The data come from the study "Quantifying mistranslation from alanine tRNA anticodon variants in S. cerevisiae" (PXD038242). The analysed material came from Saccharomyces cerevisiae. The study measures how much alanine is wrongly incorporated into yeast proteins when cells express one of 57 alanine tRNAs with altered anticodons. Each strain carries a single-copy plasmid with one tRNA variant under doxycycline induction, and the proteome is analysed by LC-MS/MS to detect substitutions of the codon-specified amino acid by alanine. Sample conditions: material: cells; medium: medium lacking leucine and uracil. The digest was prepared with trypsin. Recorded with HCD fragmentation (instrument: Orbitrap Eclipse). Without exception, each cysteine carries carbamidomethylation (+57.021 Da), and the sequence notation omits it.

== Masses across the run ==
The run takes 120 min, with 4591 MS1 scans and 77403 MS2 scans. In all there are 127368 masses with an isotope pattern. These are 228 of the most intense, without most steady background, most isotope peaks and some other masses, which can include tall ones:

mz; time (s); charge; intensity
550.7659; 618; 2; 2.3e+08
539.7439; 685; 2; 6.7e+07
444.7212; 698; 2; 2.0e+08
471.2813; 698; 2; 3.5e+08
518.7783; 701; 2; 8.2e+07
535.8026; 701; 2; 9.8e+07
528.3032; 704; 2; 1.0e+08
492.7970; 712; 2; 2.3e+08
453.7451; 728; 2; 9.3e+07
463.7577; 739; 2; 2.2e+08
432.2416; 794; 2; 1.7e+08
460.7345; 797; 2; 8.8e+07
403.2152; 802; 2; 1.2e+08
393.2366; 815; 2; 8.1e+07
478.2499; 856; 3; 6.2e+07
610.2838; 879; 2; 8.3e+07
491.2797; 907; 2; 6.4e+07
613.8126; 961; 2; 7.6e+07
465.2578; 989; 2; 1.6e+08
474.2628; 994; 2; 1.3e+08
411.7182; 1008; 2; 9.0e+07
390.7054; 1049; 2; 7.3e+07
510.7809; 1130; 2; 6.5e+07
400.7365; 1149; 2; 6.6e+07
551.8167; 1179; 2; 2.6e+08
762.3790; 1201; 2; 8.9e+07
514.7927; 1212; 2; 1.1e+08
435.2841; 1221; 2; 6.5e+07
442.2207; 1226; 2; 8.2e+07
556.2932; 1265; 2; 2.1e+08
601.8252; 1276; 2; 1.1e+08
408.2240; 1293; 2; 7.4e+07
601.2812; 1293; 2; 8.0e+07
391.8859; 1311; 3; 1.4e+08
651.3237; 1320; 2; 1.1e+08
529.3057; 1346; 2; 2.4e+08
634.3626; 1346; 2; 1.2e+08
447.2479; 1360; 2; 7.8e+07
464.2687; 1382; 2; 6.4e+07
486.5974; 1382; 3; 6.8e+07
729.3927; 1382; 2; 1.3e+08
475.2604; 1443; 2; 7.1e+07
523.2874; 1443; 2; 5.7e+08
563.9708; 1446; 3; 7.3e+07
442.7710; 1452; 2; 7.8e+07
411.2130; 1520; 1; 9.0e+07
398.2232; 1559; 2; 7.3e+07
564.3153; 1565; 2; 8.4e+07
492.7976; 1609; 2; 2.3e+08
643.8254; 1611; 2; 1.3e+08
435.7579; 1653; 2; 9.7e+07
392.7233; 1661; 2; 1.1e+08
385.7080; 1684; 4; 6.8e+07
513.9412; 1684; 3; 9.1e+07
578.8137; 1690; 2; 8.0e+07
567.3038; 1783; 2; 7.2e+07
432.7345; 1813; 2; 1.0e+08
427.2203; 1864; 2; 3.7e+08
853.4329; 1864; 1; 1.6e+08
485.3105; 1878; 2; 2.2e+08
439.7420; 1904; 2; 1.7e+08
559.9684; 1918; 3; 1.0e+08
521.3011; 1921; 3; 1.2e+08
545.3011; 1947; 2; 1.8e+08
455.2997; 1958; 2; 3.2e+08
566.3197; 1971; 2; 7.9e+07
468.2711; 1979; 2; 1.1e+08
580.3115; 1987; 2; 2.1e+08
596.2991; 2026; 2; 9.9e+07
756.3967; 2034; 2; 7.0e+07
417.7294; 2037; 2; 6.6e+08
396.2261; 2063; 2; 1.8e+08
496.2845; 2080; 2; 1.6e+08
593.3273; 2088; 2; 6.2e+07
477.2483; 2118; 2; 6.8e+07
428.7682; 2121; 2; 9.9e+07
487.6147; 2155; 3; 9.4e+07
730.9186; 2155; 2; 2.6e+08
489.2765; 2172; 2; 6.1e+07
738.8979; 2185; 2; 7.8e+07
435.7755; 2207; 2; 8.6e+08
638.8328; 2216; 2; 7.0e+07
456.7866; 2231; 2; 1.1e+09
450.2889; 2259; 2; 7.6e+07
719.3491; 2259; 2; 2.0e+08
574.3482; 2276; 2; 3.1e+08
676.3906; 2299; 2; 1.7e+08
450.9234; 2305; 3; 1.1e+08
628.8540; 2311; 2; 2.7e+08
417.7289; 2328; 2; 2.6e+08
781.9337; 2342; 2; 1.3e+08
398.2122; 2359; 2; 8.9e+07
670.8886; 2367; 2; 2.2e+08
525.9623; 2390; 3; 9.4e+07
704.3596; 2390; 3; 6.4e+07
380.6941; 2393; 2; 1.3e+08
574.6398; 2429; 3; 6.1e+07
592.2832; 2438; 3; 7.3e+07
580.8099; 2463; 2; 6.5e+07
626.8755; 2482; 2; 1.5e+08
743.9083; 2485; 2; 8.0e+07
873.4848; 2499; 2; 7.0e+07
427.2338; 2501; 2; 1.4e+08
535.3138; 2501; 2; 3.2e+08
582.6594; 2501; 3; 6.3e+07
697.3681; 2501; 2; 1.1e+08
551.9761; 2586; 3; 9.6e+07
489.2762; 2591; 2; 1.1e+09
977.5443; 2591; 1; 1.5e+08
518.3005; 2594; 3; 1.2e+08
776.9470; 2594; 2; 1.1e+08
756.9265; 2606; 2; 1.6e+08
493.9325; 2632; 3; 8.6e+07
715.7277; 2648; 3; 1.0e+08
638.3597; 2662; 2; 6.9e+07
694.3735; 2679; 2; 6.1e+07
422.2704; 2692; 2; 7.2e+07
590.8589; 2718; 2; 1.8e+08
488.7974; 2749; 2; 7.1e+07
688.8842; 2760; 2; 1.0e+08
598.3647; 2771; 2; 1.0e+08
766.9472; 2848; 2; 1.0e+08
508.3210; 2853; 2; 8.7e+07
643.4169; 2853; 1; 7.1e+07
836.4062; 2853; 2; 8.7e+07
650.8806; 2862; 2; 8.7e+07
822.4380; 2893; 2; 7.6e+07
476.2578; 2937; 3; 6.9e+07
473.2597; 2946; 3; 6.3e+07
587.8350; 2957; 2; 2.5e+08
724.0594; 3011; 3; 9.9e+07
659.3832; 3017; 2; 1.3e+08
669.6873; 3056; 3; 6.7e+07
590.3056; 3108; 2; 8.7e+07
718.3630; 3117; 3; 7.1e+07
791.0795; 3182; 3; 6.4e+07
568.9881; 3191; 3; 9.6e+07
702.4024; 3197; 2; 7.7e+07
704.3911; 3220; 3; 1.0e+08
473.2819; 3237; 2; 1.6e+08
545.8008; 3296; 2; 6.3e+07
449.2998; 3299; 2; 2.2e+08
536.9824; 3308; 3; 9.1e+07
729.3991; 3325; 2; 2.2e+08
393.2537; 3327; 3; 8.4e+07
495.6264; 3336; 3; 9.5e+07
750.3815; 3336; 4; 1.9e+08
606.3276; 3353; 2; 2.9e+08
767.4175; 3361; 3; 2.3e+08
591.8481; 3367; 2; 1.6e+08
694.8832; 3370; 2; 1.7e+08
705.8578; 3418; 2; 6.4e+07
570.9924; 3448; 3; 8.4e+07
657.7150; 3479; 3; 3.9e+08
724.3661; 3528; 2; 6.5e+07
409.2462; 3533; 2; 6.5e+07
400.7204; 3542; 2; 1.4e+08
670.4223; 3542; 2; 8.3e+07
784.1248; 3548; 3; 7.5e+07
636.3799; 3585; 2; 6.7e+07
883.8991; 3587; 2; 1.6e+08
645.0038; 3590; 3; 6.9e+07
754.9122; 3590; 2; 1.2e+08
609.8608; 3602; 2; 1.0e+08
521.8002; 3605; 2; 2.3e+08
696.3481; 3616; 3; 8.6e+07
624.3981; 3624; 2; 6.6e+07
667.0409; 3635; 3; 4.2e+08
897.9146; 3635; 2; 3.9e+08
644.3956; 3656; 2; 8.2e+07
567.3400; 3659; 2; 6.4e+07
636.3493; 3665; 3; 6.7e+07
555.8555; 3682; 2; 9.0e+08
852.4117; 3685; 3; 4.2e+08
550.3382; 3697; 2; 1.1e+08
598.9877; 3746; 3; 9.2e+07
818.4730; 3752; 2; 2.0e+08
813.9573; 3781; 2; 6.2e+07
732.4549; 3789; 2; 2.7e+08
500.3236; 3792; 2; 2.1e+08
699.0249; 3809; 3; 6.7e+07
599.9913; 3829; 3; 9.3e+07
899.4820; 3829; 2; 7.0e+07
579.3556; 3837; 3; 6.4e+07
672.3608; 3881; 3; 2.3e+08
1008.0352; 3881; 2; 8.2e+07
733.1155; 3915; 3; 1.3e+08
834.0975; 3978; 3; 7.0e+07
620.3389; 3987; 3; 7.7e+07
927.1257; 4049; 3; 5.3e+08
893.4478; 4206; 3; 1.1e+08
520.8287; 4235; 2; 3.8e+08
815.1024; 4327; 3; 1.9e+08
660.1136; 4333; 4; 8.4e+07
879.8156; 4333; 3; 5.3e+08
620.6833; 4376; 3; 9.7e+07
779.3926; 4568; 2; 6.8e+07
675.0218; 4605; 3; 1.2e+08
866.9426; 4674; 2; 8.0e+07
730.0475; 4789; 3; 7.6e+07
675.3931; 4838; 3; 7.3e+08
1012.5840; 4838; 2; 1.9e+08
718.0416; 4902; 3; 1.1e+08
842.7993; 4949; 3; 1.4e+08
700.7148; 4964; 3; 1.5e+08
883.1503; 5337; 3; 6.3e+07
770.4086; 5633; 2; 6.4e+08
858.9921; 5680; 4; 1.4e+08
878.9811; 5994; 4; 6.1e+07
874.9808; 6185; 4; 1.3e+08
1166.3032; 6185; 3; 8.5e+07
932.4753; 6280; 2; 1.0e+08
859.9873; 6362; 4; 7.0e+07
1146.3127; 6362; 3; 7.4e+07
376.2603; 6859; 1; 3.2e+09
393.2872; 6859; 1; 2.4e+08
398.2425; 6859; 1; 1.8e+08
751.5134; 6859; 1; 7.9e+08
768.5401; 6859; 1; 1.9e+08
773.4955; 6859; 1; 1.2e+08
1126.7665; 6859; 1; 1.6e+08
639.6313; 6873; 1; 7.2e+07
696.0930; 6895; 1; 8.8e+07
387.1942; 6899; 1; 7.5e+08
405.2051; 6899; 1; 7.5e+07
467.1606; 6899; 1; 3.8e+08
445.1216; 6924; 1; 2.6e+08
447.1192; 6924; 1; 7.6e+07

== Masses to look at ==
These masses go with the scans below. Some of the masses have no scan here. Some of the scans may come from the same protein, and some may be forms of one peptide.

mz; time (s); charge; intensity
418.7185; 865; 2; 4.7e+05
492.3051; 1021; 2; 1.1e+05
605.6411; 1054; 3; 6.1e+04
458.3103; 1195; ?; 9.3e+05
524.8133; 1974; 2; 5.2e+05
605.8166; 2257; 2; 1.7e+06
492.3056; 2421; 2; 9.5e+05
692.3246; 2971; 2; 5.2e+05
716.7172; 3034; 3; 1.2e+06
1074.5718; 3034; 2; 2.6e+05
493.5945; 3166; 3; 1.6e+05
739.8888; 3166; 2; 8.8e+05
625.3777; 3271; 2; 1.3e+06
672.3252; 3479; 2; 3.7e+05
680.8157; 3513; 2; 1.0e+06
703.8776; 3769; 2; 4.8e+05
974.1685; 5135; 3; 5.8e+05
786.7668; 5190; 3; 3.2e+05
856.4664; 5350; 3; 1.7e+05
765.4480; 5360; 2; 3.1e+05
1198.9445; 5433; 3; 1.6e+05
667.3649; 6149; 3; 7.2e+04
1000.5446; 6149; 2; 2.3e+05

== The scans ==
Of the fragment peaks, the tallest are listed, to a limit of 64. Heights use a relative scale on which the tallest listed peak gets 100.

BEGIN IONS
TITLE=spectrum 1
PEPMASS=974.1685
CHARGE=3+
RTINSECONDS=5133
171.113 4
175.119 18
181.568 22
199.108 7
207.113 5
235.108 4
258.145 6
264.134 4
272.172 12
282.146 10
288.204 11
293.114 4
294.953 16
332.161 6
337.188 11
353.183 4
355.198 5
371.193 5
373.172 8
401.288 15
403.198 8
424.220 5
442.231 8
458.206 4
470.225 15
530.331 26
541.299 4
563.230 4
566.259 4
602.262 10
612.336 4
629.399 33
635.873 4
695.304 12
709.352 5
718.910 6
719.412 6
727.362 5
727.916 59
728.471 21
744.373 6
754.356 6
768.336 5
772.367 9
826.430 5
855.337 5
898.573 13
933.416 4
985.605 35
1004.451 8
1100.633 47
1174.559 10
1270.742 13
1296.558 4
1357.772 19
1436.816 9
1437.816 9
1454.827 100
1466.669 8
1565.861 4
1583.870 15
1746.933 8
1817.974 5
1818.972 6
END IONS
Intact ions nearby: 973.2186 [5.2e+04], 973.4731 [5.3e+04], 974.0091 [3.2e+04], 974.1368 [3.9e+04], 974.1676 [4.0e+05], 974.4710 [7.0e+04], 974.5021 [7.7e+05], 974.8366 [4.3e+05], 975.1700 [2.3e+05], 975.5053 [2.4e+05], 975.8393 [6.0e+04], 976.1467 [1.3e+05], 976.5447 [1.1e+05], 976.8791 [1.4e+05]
Interpreted peaks:
y1+ +R: 175.119
y2+ +L: 288.204
y3+ +L: 401.288
y4+ +E: 530.331
y5+ +V: 629.399
y6+ +V: 728.471
y7+ +K[+42.0106]: 898.573
y8+ +S: 985.605
y9+ +D: 1100.633
y10+ +K[+42.0106]: 1270.742
y10++: 635.873
y11+ +S: 1357.772
y12+ +P: 1454.827
y12++: 727.916
y13+ +E: 1583.870
y14+ +Y: 1746.933
y15+ +A: 1817.974
b2+ +GL: 171.113
b6+: 541.299
b7+ +A: 612.336
b8+ +C: 772.367
b12+: 1174.559
b14+ +YE: 1466.669
y12-H2O+: 1436.816
y12-H2O++: 718.910
y13-H2O+: 1565.861
b8-H2O+: 754.356
a8+: 744.373
internal-PT: 199.108
internal-SF-CO: 207.113
internal-SF: 235.108
internal-SK[+42.0106]: 258.145
internal-YE: 293.114
internal-PSF: 332.161
internal-PSK[+42.0106]-H2O: 337.188
internal-PSK[+42.0106]: 355.198
internal-PTTA: 371.193
internal-SK[+42.0106]D: 373.172
internal-PSFA: 403.198
internal-PTTAA: 442.231
internal-PSK[+42.0106]D: 470.225
internal-PSFAY: 566.259
internal-PTTAAC: 602.262
internal-PSFAYE: 695.304
internal-PSK[+42.0106]DSK[+42.0106]: 727.362
y12-H2O++ M+1: 719.412
y12-H2O+ M+1: 1437.816
y15+ M+1: 1818.972
Suggested sequence: GLPTTAACPSFAYEPSK[+42.0106]DSK[+42.0106]VVELLR, 90%

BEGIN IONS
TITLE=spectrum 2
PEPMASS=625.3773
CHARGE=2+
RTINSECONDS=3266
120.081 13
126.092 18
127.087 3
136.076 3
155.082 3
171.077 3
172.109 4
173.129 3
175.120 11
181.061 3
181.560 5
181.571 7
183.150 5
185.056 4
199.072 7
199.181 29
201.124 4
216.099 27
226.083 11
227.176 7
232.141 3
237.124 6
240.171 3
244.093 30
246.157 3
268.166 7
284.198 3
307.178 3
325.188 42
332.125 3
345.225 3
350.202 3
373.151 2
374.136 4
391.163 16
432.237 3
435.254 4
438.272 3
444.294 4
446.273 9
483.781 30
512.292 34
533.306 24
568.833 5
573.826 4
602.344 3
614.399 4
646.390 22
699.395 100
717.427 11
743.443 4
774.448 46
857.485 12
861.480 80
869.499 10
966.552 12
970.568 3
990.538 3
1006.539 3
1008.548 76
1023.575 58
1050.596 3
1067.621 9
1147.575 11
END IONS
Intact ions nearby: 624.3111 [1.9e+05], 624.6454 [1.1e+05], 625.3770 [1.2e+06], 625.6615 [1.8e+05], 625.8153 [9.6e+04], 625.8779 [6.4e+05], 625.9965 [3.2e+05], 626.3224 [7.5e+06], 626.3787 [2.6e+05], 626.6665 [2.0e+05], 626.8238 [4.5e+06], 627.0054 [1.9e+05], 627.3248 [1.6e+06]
Interpreted peaks:
y1+ +R: 175.120
y2+ +A: 246.157
y3+ +W: 432.237
y4+ +K[+42.0106]: 602.344
y5+ +P: 699.395
y5++: 350.202
y6+ +K[+42.0106]: 869.499
y6++: 435.254
y7+ +P: 966.552
y7++: 483.781
y8+ +G: 1023.575
y8++: 512.292
y9++ +I: 568.833
b2+ +LI: 227.176
b3+ +G: 284.198
a2+: 199.181
internal-IGP: 268.166
internal-GPK[+42.0106]: 325.188
internal-K[+42.0106]PK[+42.0106]: 438.272
imm. K(ac)-NH3: 126.092
Suggested sequence: LIGPK[+42.0106]PK[+42.0106]WAR, 90%

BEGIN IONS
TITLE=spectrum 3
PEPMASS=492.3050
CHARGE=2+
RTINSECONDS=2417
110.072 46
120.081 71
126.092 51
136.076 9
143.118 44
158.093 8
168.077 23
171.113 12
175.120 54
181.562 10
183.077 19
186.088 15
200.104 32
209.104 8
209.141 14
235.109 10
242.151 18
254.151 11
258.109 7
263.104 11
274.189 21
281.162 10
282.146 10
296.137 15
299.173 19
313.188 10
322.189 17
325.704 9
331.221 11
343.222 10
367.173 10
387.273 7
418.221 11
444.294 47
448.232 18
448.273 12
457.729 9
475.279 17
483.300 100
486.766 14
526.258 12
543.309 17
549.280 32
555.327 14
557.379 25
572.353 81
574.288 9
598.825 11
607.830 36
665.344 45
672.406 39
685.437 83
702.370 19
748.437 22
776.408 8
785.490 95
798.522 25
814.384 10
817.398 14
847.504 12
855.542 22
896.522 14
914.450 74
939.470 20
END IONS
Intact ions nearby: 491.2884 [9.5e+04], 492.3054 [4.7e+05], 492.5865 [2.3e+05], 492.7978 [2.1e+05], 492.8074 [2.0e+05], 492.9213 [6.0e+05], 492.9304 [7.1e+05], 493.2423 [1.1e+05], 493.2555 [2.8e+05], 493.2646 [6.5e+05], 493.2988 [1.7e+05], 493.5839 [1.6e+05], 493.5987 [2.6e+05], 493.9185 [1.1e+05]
Interpreted peaks:
y1+ +R: 175.120
y2+ +V: 274.189
y3+ +K[+42.0106]: 444.294
y4+ +Q: 572.353
y5+ +L: 685.437
y5++: 343.222
y6+ +I: 798.522
y7+ +G: 855.542
b2+ +QG: 186.088
b3+ +I: 299.173
y4-NH3+: 555.327
b2-H2O+: 168.077
b3-H2O+: 281.162
b3-NH3+: 282.146
a2+: 158.093
precursor-H2O++: 483.300
imm. K(ac)-NH3: 126.092
imm. K(ac): 143.118
Suggested sequence: QGILQK[+42.0106]VR, 99%

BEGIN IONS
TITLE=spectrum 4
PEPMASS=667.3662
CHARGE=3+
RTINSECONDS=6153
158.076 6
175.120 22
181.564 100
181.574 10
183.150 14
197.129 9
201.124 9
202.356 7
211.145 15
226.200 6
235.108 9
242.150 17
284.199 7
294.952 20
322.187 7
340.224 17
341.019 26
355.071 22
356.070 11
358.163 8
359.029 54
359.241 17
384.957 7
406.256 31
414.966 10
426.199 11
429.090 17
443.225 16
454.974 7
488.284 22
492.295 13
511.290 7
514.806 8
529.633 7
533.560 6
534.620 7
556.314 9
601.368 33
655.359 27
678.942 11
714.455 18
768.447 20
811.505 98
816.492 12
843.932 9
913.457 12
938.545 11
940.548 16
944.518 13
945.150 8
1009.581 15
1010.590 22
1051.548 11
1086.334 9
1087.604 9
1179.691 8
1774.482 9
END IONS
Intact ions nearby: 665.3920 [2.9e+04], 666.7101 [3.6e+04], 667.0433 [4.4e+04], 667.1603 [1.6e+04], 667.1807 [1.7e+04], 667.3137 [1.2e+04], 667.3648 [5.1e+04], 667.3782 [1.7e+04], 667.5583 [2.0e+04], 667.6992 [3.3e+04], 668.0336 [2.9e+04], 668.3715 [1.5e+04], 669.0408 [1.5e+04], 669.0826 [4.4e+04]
Interpreted peaks:
y1+ +R: 175.120
y3+ +LA: 359.241
y4+ +E: 488.284
y5+ +L: 601.368
y6+ +L: 714.455
y7+ +P: 811.505
y7++: 406.256
y8+ +E: 940.548
b5+: 443.225
b6+ +I: 556.314
b9+ +EID: 913.457
b5-NH3+: 426.199
internal-EID: 358.163
Suggested sequence: TGANVIEIDFEPLLELAR, 99%

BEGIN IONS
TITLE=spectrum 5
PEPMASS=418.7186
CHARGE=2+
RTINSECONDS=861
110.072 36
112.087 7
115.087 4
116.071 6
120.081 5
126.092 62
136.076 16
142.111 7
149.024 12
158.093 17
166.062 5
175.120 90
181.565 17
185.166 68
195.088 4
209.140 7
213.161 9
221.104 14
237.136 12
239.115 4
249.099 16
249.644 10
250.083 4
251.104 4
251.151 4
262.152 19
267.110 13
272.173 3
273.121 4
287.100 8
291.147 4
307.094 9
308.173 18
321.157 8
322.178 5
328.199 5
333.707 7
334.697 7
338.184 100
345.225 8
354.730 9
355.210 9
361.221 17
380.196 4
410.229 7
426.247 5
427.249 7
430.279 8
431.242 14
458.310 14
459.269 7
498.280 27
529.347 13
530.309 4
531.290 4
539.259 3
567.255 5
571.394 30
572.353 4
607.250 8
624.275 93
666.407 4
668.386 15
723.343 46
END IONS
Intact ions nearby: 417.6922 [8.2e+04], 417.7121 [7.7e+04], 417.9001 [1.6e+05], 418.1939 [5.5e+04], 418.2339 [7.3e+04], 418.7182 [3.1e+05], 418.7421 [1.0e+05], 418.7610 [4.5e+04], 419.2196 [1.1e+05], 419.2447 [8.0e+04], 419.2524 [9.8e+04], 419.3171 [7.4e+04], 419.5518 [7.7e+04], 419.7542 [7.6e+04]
Interpreted peaks:
y1+ +R: 175.120
y2+ +Y: 338.184
y4+ +ND: 567.255
y5+ +G: 624.275
y6+ +V: 723.343
b2+ +IV: 213.161
y1-NH3+: 158.093
y2-NH3+: 321.157
y5-NH3+: 607.250
a2+: 185.166
internal-GND: 287.100
imm. R-NH3: 112.087
imm. Y: 136.076
Suggested sequence: IVGNDYR, 98%

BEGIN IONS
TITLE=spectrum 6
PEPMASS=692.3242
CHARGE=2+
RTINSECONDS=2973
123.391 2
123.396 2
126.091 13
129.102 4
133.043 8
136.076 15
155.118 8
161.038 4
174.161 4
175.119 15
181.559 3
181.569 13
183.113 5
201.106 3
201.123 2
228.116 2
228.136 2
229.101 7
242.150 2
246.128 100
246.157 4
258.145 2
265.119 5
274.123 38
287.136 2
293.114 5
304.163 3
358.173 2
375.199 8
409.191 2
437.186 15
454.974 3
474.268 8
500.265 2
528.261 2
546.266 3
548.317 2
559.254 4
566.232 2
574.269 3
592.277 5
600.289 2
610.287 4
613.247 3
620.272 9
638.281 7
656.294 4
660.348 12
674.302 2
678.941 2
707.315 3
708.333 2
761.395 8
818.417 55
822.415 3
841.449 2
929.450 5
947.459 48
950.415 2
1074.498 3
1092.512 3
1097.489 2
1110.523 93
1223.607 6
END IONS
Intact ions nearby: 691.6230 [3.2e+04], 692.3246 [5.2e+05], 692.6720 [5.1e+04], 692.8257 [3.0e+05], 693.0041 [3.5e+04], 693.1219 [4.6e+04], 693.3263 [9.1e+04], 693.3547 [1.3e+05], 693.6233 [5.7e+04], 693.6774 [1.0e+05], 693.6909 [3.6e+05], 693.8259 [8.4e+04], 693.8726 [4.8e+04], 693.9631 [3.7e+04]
Interpreted peaks:
y1+ +R: 175.119
y2+ +E: 304.163
y3+ +A: 375.199
y4+ +V: 474.268
y5+ +W: 660.348
y6+ +T: 761.395
y7+ +G: 818.417
y8+ +E: 947.459
y9+ +Y: 1110.523
y10+ +L: 1223.607
b2+ +CL: 274.123
b3+ +Y: 437.186
b4+ +E: 566.232
y2-NH3+: 287.136
y3-NH3+: 358.173
y8-H2O+: 929.450
y9-H2O+: 1092.512
a1+: 133.043
a2+: 246.128
a3+: 409.191
internal-YE-CO: 265.119
internal-YE: 293.114
imm. Y: 136.076
Suggested sequence: CLYEGTWVAER, 99%

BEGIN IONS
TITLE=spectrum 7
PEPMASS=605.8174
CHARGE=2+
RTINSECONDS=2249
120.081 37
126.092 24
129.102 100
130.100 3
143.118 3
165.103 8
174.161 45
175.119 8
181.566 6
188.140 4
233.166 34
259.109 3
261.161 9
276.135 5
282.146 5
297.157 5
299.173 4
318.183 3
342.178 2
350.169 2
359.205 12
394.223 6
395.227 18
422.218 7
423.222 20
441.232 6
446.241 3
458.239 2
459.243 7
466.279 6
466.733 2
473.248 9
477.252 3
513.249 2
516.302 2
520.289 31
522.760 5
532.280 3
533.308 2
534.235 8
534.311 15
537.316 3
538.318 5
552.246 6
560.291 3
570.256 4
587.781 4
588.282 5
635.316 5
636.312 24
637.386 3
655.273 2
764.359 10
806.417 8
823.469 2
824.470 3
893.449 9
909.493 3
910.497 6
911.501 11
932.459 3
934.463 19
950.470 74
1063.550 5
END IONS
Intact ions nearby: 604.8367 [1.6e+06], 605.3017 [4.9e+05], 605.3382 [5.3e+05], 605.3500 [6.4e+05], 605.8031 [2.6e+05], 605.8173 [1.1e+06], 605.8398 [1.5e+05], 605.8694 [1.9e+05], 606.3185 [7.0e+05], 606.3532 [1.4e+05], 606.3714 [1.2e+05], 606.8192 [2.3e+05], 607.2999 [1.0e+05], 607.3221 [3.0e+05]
Interpreted peaks:
y1+ +R: 175.119
y3+ +PS: 359.205
y4+ +N: 473.248
y5+ +Y: 636.312
y6+ +K[+42.0106]: 806.417
y7+ +S: 893.449
y8+ +G: 950.470
y9+ +L: 1063.550
y9++: 532.280
b2+ +FL: 261.161
b3+ +G: 318.183
y3-NH3+: 342.178
b8-NH3+: 932.459
b8-NH3++: 466.733
a2+: 233.166
imm. F: 120.081
imm. K(ac)-NH3: 126.092
imm. K(ac): 143.118
Suggested sequence: FLGSK[+42.0106]YNPSR, 99%

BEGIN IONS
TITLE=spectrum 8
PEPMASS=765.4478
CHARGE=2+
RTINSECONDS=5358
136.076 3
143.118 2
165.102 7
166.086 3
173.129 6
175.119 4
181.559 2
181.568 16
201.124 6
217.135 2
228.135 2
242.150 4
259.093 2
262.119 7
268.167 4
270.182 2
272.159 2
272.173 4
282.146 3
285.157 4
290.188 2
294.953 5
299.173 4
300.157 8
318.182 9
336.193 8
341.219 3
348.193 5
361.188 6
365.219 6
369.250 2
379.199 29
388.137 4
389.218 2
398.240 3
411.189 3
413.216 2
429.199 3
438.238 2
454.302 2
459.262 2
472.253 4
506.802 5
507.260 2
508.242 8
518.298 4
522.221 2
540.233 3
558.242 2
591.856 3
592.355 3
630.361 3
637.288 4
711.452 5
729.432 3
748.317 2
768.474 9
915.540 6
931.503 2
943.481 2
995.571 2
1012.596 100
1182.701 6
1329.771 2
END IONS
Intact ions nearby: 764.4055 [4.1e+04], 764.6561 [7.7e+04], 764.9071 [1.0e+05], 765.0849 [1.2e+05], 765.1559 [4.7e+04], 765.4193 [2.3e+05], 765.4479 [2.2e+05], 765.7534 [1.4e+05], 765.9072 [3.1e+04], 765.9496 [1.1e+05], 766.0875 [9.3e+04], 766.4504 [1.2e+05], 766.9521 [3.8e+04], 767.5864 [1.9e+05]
Interpreted peaks:
y1+ +R: 175.119
y6+: 711.452
y7+ +G: 768.474
y8+ +F: 915.540
y9+ +P: 1012.596
y9++: 506.802
y10+ +K[+42.0106]: 1182.701
y10++: 591.856
y11+ +F: 1329.771
b2+ +SL: 201.124
b3+ +F: 348.193
b4+ +K[+42.0106]: 518.298
y9-NH3+: 995.571
a2+: 173.129
internal-LN: 228.135
internal-K[+42.0106]P: 268.167
internal-FK[+42.0106]-CO: 290.188
internal-FK[+42.0106]: 318.182
internal-ILN: 341.219
internal-K[+42.0106]PFG: 472.253
imm. K(ac): 143.118
y10++ M+1: 592.355
Suggested sequence: SLFK[+42.0106]PFGPILNVR, 99%

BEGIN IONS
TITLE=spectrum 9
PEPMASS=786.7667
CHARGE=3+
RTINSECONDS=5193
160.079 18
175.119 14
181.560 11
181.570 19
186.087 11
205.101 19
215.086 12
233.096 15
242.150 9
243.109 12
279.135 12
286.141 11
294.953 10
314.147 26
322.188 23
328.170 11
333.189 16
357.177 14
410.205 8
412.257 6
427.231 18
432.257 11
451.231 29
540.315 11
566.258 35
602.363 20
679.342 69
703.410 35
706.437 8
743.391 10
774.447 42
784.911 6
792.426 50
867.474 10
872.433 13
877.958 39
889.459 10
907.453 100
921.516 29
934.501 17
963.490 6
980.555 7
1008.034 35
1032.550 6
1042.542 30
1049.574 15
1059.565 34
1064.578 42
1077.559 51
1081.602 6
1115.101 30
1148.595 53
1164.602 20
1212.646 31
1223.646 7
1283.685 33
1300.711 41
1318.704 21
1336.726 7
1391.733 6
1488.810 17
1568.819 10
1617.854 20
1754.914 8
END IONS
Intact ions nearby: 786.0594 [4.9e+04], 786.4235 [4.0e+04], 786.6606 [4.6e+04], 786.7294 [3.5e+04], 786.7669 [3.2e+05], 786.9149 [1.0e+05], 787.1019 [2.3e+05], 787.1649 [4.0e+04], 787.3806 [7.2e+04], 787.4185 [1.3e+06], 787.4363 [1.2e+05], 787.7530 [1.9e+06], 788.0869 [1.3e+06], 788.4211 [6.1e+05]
Interpreted peaks:
y1+ +R: 175.119
y3+ +GT: 333.189
y4+ +V: 432.257
y6+ +GL: 602.363
y7+ +T: 703.410
y8+ +A: 774.447
y9+ +F: 921.516
y10+ +Q: 1049.574
y11+ +D: 1164.602
y13+ +NL: 1391.733
b2+ +NA: 186.087
b3+ +G: 243.109
b4+ +A: 314.147
b5+ +I: 427.231
b6+ +I: 540.315
b11+: 1081.602
y10-NH3+: 1032.550
b5-NH3+: 410.205
b11-NH3+: 1064.578
internal-GAI: 242.150
internal-LDQ: 357.177
Suggested sequence: NAGAIIVGK[+42.0106]TNLDQFATGLVGTR, 99%

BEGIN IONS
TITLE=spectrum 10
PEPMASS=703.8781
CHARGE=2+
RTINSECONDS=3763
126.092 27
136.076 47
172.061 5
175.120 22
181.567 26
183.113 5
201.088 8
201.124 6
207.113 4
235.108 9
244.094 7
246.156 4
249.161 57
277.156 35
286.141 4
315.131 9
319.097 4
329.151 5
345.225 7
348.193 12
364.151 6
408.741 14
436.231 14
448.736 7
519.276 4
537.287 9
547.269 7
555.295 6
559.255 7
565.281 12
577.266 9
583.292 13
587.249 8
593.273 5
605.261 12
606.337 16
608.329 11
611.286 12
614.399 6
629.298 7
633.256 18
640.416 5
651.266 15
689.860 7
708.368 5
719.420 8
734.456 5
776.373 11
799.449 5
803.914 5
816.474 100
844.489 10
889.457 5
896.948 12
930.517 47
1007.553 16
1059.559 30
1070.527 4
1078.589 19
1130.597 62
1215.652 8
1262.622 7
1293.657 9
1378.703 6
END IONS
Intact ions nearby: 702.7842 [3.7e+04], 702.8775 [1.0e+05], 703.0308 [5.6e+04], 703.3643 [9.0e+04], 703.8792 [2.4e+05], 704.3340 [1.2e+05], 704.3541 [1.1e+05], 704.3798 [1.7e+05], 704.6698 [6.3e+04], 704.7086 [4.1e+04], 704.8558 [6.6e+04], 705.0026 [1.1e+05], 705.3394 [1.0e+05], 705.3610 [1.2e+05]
Interpreted peaks:
y1+ +R: 175.120
y3+ +NF: 436.231
y4+ +K[+42.0106]: 606.337
y5+ +L: 719.420
y6+ +P: 816.474
y6++: 408.741
y7+ +N: 930.517
y8+ +E: 1059.559
y9+ +A: 1130.597
y10+ +Y: 1293.657
b2+ +LY: 277.156
b3+ +A: 348.193
y6-NH3+: 799.449
a2+: 249.161
internal-AE: 201.088
internal-YA-CO: 207.113
internal-YA: 235.108
internal-EN: 244.094
internal-AEN: 315.131
internal-YAE: 364.151
imm. K(ac)-NH3: 126.092
imm. Y: 136.076
Suggested sequence: LYAENPLK[+42.0106]NFR, 99%

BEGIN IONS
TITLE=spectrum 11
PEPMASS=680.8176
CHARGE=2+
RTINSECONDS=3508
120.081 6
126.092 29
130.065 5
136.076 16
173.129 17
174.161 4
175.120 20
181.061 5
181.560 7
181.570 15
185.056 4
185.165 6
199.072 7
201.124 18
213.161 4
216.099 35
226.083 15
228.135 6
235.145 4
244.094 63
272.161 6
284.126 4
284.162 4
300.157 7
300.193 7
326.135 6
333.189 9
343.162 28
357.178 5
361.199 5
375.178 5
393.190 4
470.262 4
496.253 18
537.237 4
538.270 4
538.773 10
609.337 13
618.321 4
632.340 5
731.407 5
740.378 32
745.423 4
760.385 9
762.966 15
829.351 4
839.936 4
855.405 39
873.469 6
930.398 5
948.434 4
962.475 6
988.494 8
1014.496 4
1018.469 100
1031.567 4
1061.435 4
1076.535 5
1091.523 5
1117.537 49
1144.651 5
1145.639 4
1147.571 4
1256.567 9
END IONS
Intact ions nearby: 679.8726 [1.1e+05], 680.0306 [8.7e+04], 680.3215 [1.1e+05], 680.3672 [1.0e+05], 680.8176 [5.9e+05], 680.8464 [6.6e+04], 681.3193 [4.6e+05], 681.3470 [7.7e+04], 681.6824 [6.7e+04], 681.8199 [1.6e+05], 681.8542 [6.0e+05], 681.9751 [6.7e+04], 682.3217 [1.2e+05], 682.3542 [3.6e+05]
Interpreted peaks:
y1+ +R: 175.120
y3+ +SA: 333.189
y4+ +Y: 496.253
y5+ +L: 609.337
y6+ +M: 740.378
y7+ +D: 855.405
y8+ +Y: 1018.469
y9+ +V: 1117.537
b2+ +NE: 244.094
b3+ +V: 343.162
b2-H2O+: 226.083
b3-NH3+: 326.135
a2+: 216.099
imm. Y: 136.076
Suggested sequence: NEVYDMLYSAR, 99%

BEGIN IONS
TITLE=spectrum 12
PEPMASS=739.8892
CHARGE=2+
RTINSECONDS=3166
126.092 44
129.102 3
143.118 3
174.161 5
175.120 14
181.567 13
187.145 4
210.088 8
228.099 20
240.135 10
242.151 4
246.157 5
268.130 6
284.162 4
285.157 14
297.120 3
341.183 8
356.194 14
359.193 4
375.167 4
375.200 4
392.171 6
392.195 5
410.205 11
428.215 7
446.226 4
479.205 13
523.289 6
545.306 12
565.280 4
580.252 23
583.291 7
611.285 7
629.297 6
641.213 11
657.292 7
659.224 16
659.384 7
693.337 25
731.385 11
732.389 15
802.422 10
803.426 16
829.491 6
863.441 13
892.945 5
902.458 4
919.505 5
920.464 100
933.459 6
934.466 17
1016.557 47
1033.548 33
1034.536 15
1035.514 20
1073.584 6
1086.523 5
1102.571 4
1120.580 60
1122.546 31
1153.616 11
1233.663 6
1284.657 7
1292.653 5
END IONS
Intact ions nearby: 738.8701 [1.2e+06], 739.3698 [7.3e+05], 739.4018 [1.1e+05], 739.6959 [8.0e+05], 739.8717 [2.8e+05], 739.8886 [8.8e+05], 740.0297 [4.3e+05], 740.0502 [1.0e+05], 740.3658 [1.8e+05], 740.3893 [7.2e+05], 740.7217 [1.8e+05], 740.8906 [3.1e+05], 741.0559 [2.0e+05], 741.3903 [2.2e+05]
Interpreted peaks:
y1+ +R: 175.120
y3+ +GC: 392.171
y4+ +S: 479.205
y5+ +T: 580.252
y6+ +L: 693.337
y7+ +K[+42.0106]: 863.441
y8+ +G: 920.464
y9+ +I: 1033.548
y10+ +S: 1120.580
y11+ +L: 1233.663
b4+: 359.193
b5+ +S: 446.226
y8-H2O+: 902.458
y10-H2O+: 1102.571
b3-H2O+: 228.099
b4-H2O+: 341.183
b5-H2O+: 428.215
imm. K(ac)-NH3: 126.092
imm. K(ac): 143.118
Suggested sequence: GSTLSIGK[+42.0106]LTSGCR, 99%

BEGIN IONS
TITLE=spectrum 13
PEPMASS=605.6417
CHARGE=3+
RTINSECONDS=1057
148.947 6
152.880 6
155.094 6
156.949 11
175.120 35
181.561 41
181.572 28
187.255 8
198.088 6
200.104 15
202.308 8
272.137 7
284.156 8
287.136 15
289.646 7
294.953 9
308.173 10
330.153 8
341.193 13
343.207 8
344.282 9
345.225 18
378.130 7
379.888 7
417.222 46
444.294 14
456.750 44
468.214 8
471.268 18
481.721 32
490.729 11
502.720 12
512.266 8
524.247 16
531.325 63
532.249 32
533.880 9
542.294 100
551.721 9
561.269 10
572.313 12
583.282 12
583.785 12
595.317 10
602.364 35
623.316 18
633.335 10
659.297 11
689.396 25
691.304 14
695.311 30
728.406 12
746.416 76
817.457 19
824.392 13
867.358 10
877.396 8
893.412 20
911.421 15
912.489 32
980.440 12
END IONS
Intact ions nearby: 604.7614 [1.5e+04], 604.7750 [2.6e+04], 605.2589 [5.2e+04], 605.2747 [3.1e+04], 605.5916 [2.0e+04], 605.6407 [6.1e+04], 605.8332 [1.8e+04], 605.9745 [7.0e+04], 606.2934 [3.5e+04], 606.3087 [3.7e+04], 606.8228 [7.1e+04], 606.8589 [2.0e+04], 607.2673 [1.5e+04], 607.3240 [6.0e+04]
Interpreted peaks:
y1+ +R: 175.120
y3+ +VA: 345.225
y4+ +V: 444.294
y5+ +S: 531.325
y6+ +A: 602.364
y7+ +S: 689.396
y8+ +G: 746.416
y9+ +A: 817.457
b4+: 524.247
b5+ +V: 623.316
b8+ +SGG: 824.392
b9+ +S: 911.421
y8-H2O+: 728.406
b9-H2O+: 893.412
b10-H2O+: 980.440
b10-H2O++: 490.729
a5+: 595.317
internal-AGSA: 287.136
Suggested sequence: SK[+42.0106]EHVSGGSSAGSASVVAR, 99%

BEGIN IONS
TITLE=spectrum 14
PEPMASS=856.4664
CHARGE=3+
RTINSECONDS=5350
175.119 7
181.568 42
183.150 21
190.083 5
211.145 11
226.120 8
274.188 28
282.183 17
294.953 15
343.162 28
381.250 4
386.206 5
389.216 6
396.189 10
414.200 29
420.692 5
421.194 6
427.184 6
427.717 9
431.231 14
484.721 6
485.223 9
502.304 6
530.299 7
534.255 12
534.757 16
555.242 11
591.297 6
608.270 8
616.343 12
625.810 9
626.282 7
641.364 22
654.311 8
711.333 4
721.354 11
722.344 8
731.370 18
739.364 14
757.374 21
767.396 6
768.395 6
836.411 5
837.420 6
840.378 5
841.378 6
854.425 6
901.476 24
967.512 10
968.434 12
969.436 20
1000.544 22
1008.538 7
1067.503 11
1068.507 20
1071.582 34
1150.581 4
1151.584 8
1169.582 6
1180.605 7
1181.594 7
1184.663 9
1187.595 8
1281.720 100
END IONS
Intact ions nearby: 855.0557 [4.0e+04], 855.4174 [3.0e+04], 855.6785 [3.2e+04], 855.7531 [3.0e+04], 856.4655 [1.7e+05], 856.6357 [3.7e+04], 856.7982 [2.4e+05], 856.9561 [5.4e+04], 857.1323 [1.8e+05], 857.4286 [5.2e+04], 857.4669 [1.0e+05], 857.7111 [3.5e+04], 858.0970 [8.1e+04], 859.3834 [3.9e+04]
Interpreted peaks:
y1+ +R: 175.119
y2+ +V: 274.188
y3+ +D: 389.216
y4+ +I: 502.304
y5+ +N: 616.343
y6+ +D: 731.370
y7+ +K[+42.0106]: 901.476
y8+ +V: 1000.544
y9+ +A: 1071.582
y10+ +I: 1184.663
y11+ +P: 1281.720
y11++: 641.364
b3+ +ENK[+42.0106]: 414.200
b6+ +ETL: 757.374
b7+ +P: 854.425
b7++: 427.717
b8+ +L: 967.512
b10+ +YG: 1187.595
b3-H2O+: 396.189
b5-H2O+: 626.282
b6-H2O+: 739.364
b7-H2O+: 836.411
b10-H2O+: 1169.582
a3+: 386.206
internal-LP-CO: 183.150
internal-LP: 211.145
internal-PIA: 282.183
internal-DNI: 343.162
internal-VPIA: 381.250
internal-PLYG: 431.231
internal-PLYGV: 530.299
Suggested sequence: ENK[+42.0106]ETLPLYGVPIAVK[+42.0106]DNIDVR, 80%; alternatively [+42.0106]-ENKETLPLYGVPIAVK[+42.0106]DNIDVR, 5%; alternatively something else, 15%

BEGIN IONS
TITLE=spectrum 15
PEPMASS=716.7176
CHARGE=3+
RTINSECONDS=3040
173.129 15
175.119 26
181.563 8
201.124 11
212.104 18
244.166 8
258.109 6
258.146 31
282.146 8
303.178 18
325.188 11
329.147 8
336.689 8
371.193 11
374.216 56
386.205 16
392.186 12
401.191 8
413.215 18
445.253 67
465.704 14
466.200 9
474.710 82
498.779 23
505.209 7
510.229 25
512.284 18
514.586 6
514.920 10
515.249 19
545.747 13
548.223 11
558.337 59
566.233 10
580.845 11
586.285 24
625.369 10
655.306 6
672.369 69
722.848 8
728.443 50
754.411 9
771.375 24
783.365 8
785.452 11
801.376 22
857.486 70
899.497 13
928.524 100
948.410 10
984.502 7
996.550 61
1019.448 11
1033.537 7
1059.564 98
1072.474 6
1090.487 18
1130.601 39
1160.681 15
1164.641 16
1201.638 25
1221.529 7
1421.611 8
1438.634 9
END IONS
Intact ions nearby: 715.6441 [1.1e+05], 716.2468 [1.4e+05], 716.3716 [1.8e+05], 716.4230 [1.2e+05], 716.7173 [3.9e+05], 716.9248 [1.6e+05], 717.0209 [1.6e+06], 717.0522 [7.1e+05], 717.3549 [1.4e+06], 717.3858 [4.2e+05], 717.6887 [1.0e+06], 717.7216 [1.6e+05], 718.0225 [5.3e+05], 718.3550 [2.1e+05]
Interpreted peaks:
y1+ +R: 175.119
y5+: 672.369
y5++: 336.689
y6+ +L: 785.452
y7+ +N: 899.497
y8+ +P: 996.550
y8++: 498.779
y10+ +PA: 1164.641
b3+ +NQK[+42.0106]: 413.215
b4+ +V: 512.284
b5+ +I: 625.369
b6+ +E: 754.411
b8+ +ET: 984.502
Suggested sequence: NQK[+42.0106]VIEETPAPNLPEK[+42.0106]TR, 90%

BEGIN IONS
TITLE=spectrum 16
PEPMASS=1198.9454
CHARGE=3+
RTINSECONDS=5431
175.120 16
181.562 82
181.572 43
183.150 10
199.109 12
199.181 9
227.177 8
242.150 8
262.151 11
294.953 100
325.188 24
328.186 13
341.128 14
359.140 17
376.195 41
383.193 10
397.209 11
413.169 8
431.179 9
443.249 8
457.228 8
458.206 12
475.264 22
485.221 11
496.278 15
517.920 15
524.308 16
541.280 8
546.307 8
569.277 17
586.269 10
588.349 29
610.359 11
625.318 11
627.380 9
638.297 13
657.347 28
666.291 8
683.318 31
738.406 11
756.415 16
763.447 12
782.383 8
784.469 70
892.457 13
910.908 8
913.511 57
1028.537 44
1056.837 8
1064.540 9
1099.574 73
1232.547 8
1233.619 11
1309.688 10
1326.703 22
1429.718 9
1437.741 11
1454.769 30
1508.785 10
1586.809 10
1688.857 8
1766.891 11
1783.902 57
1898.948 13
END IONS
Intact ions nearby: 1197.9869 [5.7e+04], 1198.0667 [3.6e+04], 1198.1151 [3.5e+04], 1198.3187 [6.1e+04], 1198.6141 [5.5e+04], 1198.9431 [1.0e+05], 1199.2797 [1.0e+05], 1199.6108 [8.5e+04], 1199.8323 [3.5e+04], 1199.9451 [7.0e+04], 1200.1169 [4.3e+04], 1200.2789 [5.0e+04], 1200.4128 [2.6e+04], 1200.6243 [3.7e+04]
Interpreted peaks:
y1+ +R: 175.120
y2+ +S: 262.151
y3+ +N: 376.195
y4+ +V: 475.264
y5+ +L: 588.349
y7+ +PV: 784.469
y8+ +E: 913.511
y9+ +D: 1028.537
y10+ +A: 1099.574
y13+ +QQV: 1454.769
y16+ +PTM: 1783.902
y16++: 892.457
y22++: 1233.619
b2+ +LL: 227.177
b4+ +ES: 443.249
b6+ +VD: 657.347
b7+ +V: 756.415
b12+: 1326.703
y12-NH3+: 1309.688
y13-NH3+: 1437.741
y16-NH3+: 1766.891
b5-H2O+: 524.308
b7-H2O+: 738.406
a2+: 199.181
internal-PT: 199.109
internal-PLN: 325.188
internal-DVL: 328.186
internal-PTC-H2O: 341.128
internal-PTC: 359.140
internal-ADEP: 413.169
internal-ESVD: 431.179
internal-CVPT: 458.206
internal-CPLN: 485.221
internal-PTCPL: 569.277
internal-PTMQQ: 586.269
internal-PVLVNS: 610.359
internal-PTCPLN: 683.318
Suggested sequence: LLESVDVLCVPTCPLNPTMQQVADEPVLVNSR via the M+1 peak, 98%

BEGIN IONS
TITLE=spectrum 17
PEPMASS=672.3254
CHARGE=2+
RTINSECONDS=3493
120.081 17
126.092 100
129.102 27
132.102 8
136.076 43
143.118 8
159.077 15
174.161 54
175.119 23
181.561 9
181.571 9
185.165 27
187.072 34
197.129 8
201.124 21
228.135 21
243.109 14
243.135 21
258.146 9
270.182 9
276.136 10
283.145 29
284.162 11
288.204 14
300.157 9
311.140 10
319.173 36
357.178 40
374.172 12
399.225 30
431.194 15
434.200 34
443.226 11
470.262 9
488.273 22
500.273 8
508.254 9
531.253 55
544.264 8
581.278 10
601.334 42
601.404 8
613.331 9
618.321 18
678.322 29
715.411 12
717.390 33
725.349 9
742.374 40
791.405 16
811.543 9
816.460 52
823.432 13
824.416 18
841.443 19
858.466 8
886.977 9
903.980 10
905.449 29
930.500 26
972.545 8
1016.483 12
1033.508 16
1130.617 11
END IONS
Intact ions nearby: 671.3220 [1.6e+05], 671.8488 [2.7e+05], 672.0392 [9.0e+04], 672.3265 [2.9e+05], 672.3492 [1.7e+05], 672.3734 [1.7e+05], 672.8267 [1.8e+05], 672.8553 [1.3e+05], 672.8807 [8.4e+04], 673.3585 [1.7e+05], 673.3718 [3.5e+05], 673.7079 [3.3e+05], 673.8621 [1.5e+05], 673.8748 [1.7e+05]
Interpreted peaks:
y1+ +R: 175.119
y3+ +GS: 319.173
y4+ +N[+0.9840]: 434.200
y5+ +P: 531.253
y6+ +F: 678.322
y7+ +I: 791.405
y8+ +N: 905.449
y9+ +Q: 1033.508
b2+ +YF: 311.140
y9-NH3+: 1016.483
y9-H2O++: 508.254
a2+: 283.145
imm. F: 120.081
imm. Y: 136.076
Suggested sequence: YFQNIFPN[+0.9840]GSR, 99%

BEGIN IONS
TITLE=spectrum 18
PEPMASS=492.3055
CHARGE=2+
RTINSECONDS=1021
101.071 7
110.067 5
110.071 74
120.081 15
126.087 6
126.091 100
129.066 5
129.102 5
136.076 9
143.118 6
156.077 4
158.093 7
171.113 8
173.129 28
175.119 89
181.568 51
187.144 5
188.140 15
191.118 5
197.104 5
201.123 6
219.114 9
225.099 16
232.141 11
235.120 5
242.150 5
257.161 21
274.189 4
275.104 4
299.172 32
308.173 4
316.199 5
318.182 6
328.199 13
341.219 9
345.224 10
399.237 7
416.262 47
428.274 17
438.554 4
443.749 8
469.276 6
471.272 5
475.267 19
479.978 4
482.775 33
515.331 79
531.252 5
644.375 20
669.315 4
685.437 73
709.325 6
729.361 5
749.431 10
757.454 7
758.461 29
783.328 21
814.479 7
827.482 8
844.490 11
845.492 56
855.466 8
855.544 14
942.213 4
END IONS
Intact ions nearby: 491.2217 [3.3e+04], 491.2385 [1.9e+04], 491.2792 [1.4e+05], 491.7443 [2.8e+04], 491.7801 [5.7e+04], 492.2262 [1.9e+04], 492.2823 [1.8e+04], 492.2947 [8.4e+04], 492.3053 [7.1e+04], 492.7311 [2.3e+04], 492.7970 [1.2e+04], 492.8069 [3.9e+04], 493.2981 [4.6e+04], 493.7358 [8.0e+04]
The same precursor as scan 3, but 23 min earlier. The peaks in common include that scan's b3+, y1+, y2+, y5+ and y7+.
Interpreted peaks:
y1+ +R: 175.119
y2+ +V: 274.189
y5+ +LQK[+42.0106]: 685.437
y7+ +GI: 855.544
y7++: 428.274
b3+ +QGI: 299.172
y2-NH3+: 257.161
a1+: 101.071
a2+: 158.093
imm. K(ac)-NH3: 126.091
imm. K(ac): 143.118
Suggested sequence: QGILQK[+42.0106]VR, 90%

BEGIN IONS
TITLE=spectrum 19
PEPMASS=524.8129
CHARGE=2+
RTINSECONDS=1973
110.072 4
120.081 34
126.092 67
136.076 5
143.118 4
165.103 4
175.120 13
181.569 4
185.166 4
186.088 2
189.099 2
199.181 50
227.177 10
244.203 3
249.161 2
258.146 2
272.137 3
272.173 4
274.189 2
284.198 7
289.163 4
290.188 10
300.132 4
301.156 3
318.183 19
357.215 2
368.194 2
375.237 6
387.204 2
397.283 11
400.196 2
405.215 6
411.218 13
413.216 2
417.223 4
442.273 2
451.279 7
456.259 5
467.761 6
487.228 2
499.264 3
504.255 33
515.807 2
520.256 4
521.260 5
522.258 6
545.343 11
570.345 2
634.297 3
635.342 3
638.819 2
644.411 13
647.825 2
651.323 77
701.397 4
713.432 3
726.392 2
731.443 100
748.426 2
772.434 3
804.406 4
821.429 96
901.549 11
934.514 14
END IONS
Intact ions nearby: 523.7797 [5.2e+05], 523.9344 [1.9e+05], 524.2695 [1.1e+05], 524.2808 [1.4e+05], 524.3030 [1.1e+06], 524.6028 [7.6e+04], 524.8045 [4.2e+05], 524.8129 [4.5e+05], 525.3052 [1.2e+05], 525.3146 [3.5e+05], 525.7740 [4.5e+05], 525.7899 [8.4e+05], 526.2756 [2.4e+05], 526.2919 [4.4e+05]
Interpreted peaks:
y1+ +R: 175.120
y2+ +V: 274.189
y3+ +T: 375.237
y4+ +K[+42.0106]: 545.343
y5+ +V: 644.411
y6+ +S: 731.443
y7+ +K[+42.0106]: 901.549
y7++: 451.279
b2+ +FK[+42.0106]: 318.183
b3+ +S: 405.215
y6-H2O+: 713.432
y7-H2O++: 442.273
b2-NH3+: 301.156
b3-H2O+: 387.204
a2+: 290.188
precursor-H2O++: 515.807
internal-K[+42.0106]SV: 357.215
imm. F: 120.081
imm. K(ac)-NH3: 126.092
imm. K(ac): 143.118
Suggested sequence: FK[+42.0106]SVK[+42.0106]TVR, 90%

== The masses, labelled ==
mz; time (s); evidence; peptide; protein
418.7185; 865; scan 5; IVGNDYR; DUR1,2
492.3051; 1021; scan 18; QGILQK[+42.0106]VR; DUR1,2
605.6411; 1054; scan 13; SK[+42.0106]EHVSGGSSAGSASVVAR; DUR1,2
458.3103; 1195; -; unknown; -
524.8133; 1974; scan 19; FK[+42.0106]SVK[+42.0106]TVR; NGR1
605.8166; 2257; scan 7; FLGSK[+42.0106]YNPSR; DUR1,2
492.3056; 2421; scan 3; QGILQK[+42.0106]VR; DUR1,2
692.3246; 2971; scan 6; CLYEGTWVAER; DUR1,2
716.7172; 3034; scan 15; NQK[+42.0106]VIEETPAPNLPEK[+42.0106]TR; DUR1,2
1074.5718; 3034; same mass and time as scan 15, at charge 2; NQK[+42.0106]VIEETPAPNLPEK[+42.0106]TR; DUR1,2
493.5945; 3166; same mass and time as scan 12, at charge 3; GSTLSIGK[+42.0106]LTSGCR; DUR1,2
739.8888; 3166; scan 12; GSTLSIGK[+42.0106]LTSGCR; DUR1,2
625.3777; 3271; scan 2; LIGPK[+42.0106]PK[+42.0106]WAR; DUR1,2
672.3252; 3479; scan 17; YFQNIFPN[+0.9840]GSR; DUR1,2
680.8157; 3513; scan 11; NEVYDMLYSAR; DUR1,2
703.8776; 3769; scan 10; LYAENPLK[+42.0106]NFR; DUR1,2
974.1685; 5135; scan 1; GLPTTAACPSFAYEPSK[+42.0106]DSK[+42.0106]VVELLR; DUR1,2
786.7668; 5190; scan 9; NAGAIIVGK[+42.0106]TNLDQFATGLVGTR; DUR1,2
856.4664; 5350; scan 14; ENK[+42.0106]ETLPLYGVPIAVK[+42.0106]DNIDVR (site uncertain); DUR1,2
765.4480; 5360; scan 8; SLFK[+42.0106]PFGPILNVR; NGR1
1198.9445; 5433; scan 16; LLESVDVLCVPTCPLNPTMQQVADEPVLVNSR via the M+1 peak; DUR1,2
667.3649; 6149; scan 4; TGANVIEIDFEPLLELAR; DUR1,2
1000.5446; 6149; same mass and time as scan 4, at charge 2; TGANVIEIDFEPLLELAR; DUR1,2

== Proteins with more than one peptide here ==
- Scans 1, 2, 3, 4, 5, 6, 7, 9, 10, 11, 12, 13, 14, 15, 16, 17 and 18: 16 peptides of Urea amidolyase (DUR1,2, P32528). These scans cover residues 72-142, 153-171, 293-321, 365-372, 374-405, 455-465, 865-882, 970-980, 1122-1128, 1176-1189, 1302-1311, 1571-1581 and 1606-1615 of its 1835 residues.
- Scans 8 and 19: 2 peptides of Negative growth regulatory protein NGR1 (NGR1, P32831). These scans cover residues 216-223 and 378-390 of its 672 residues.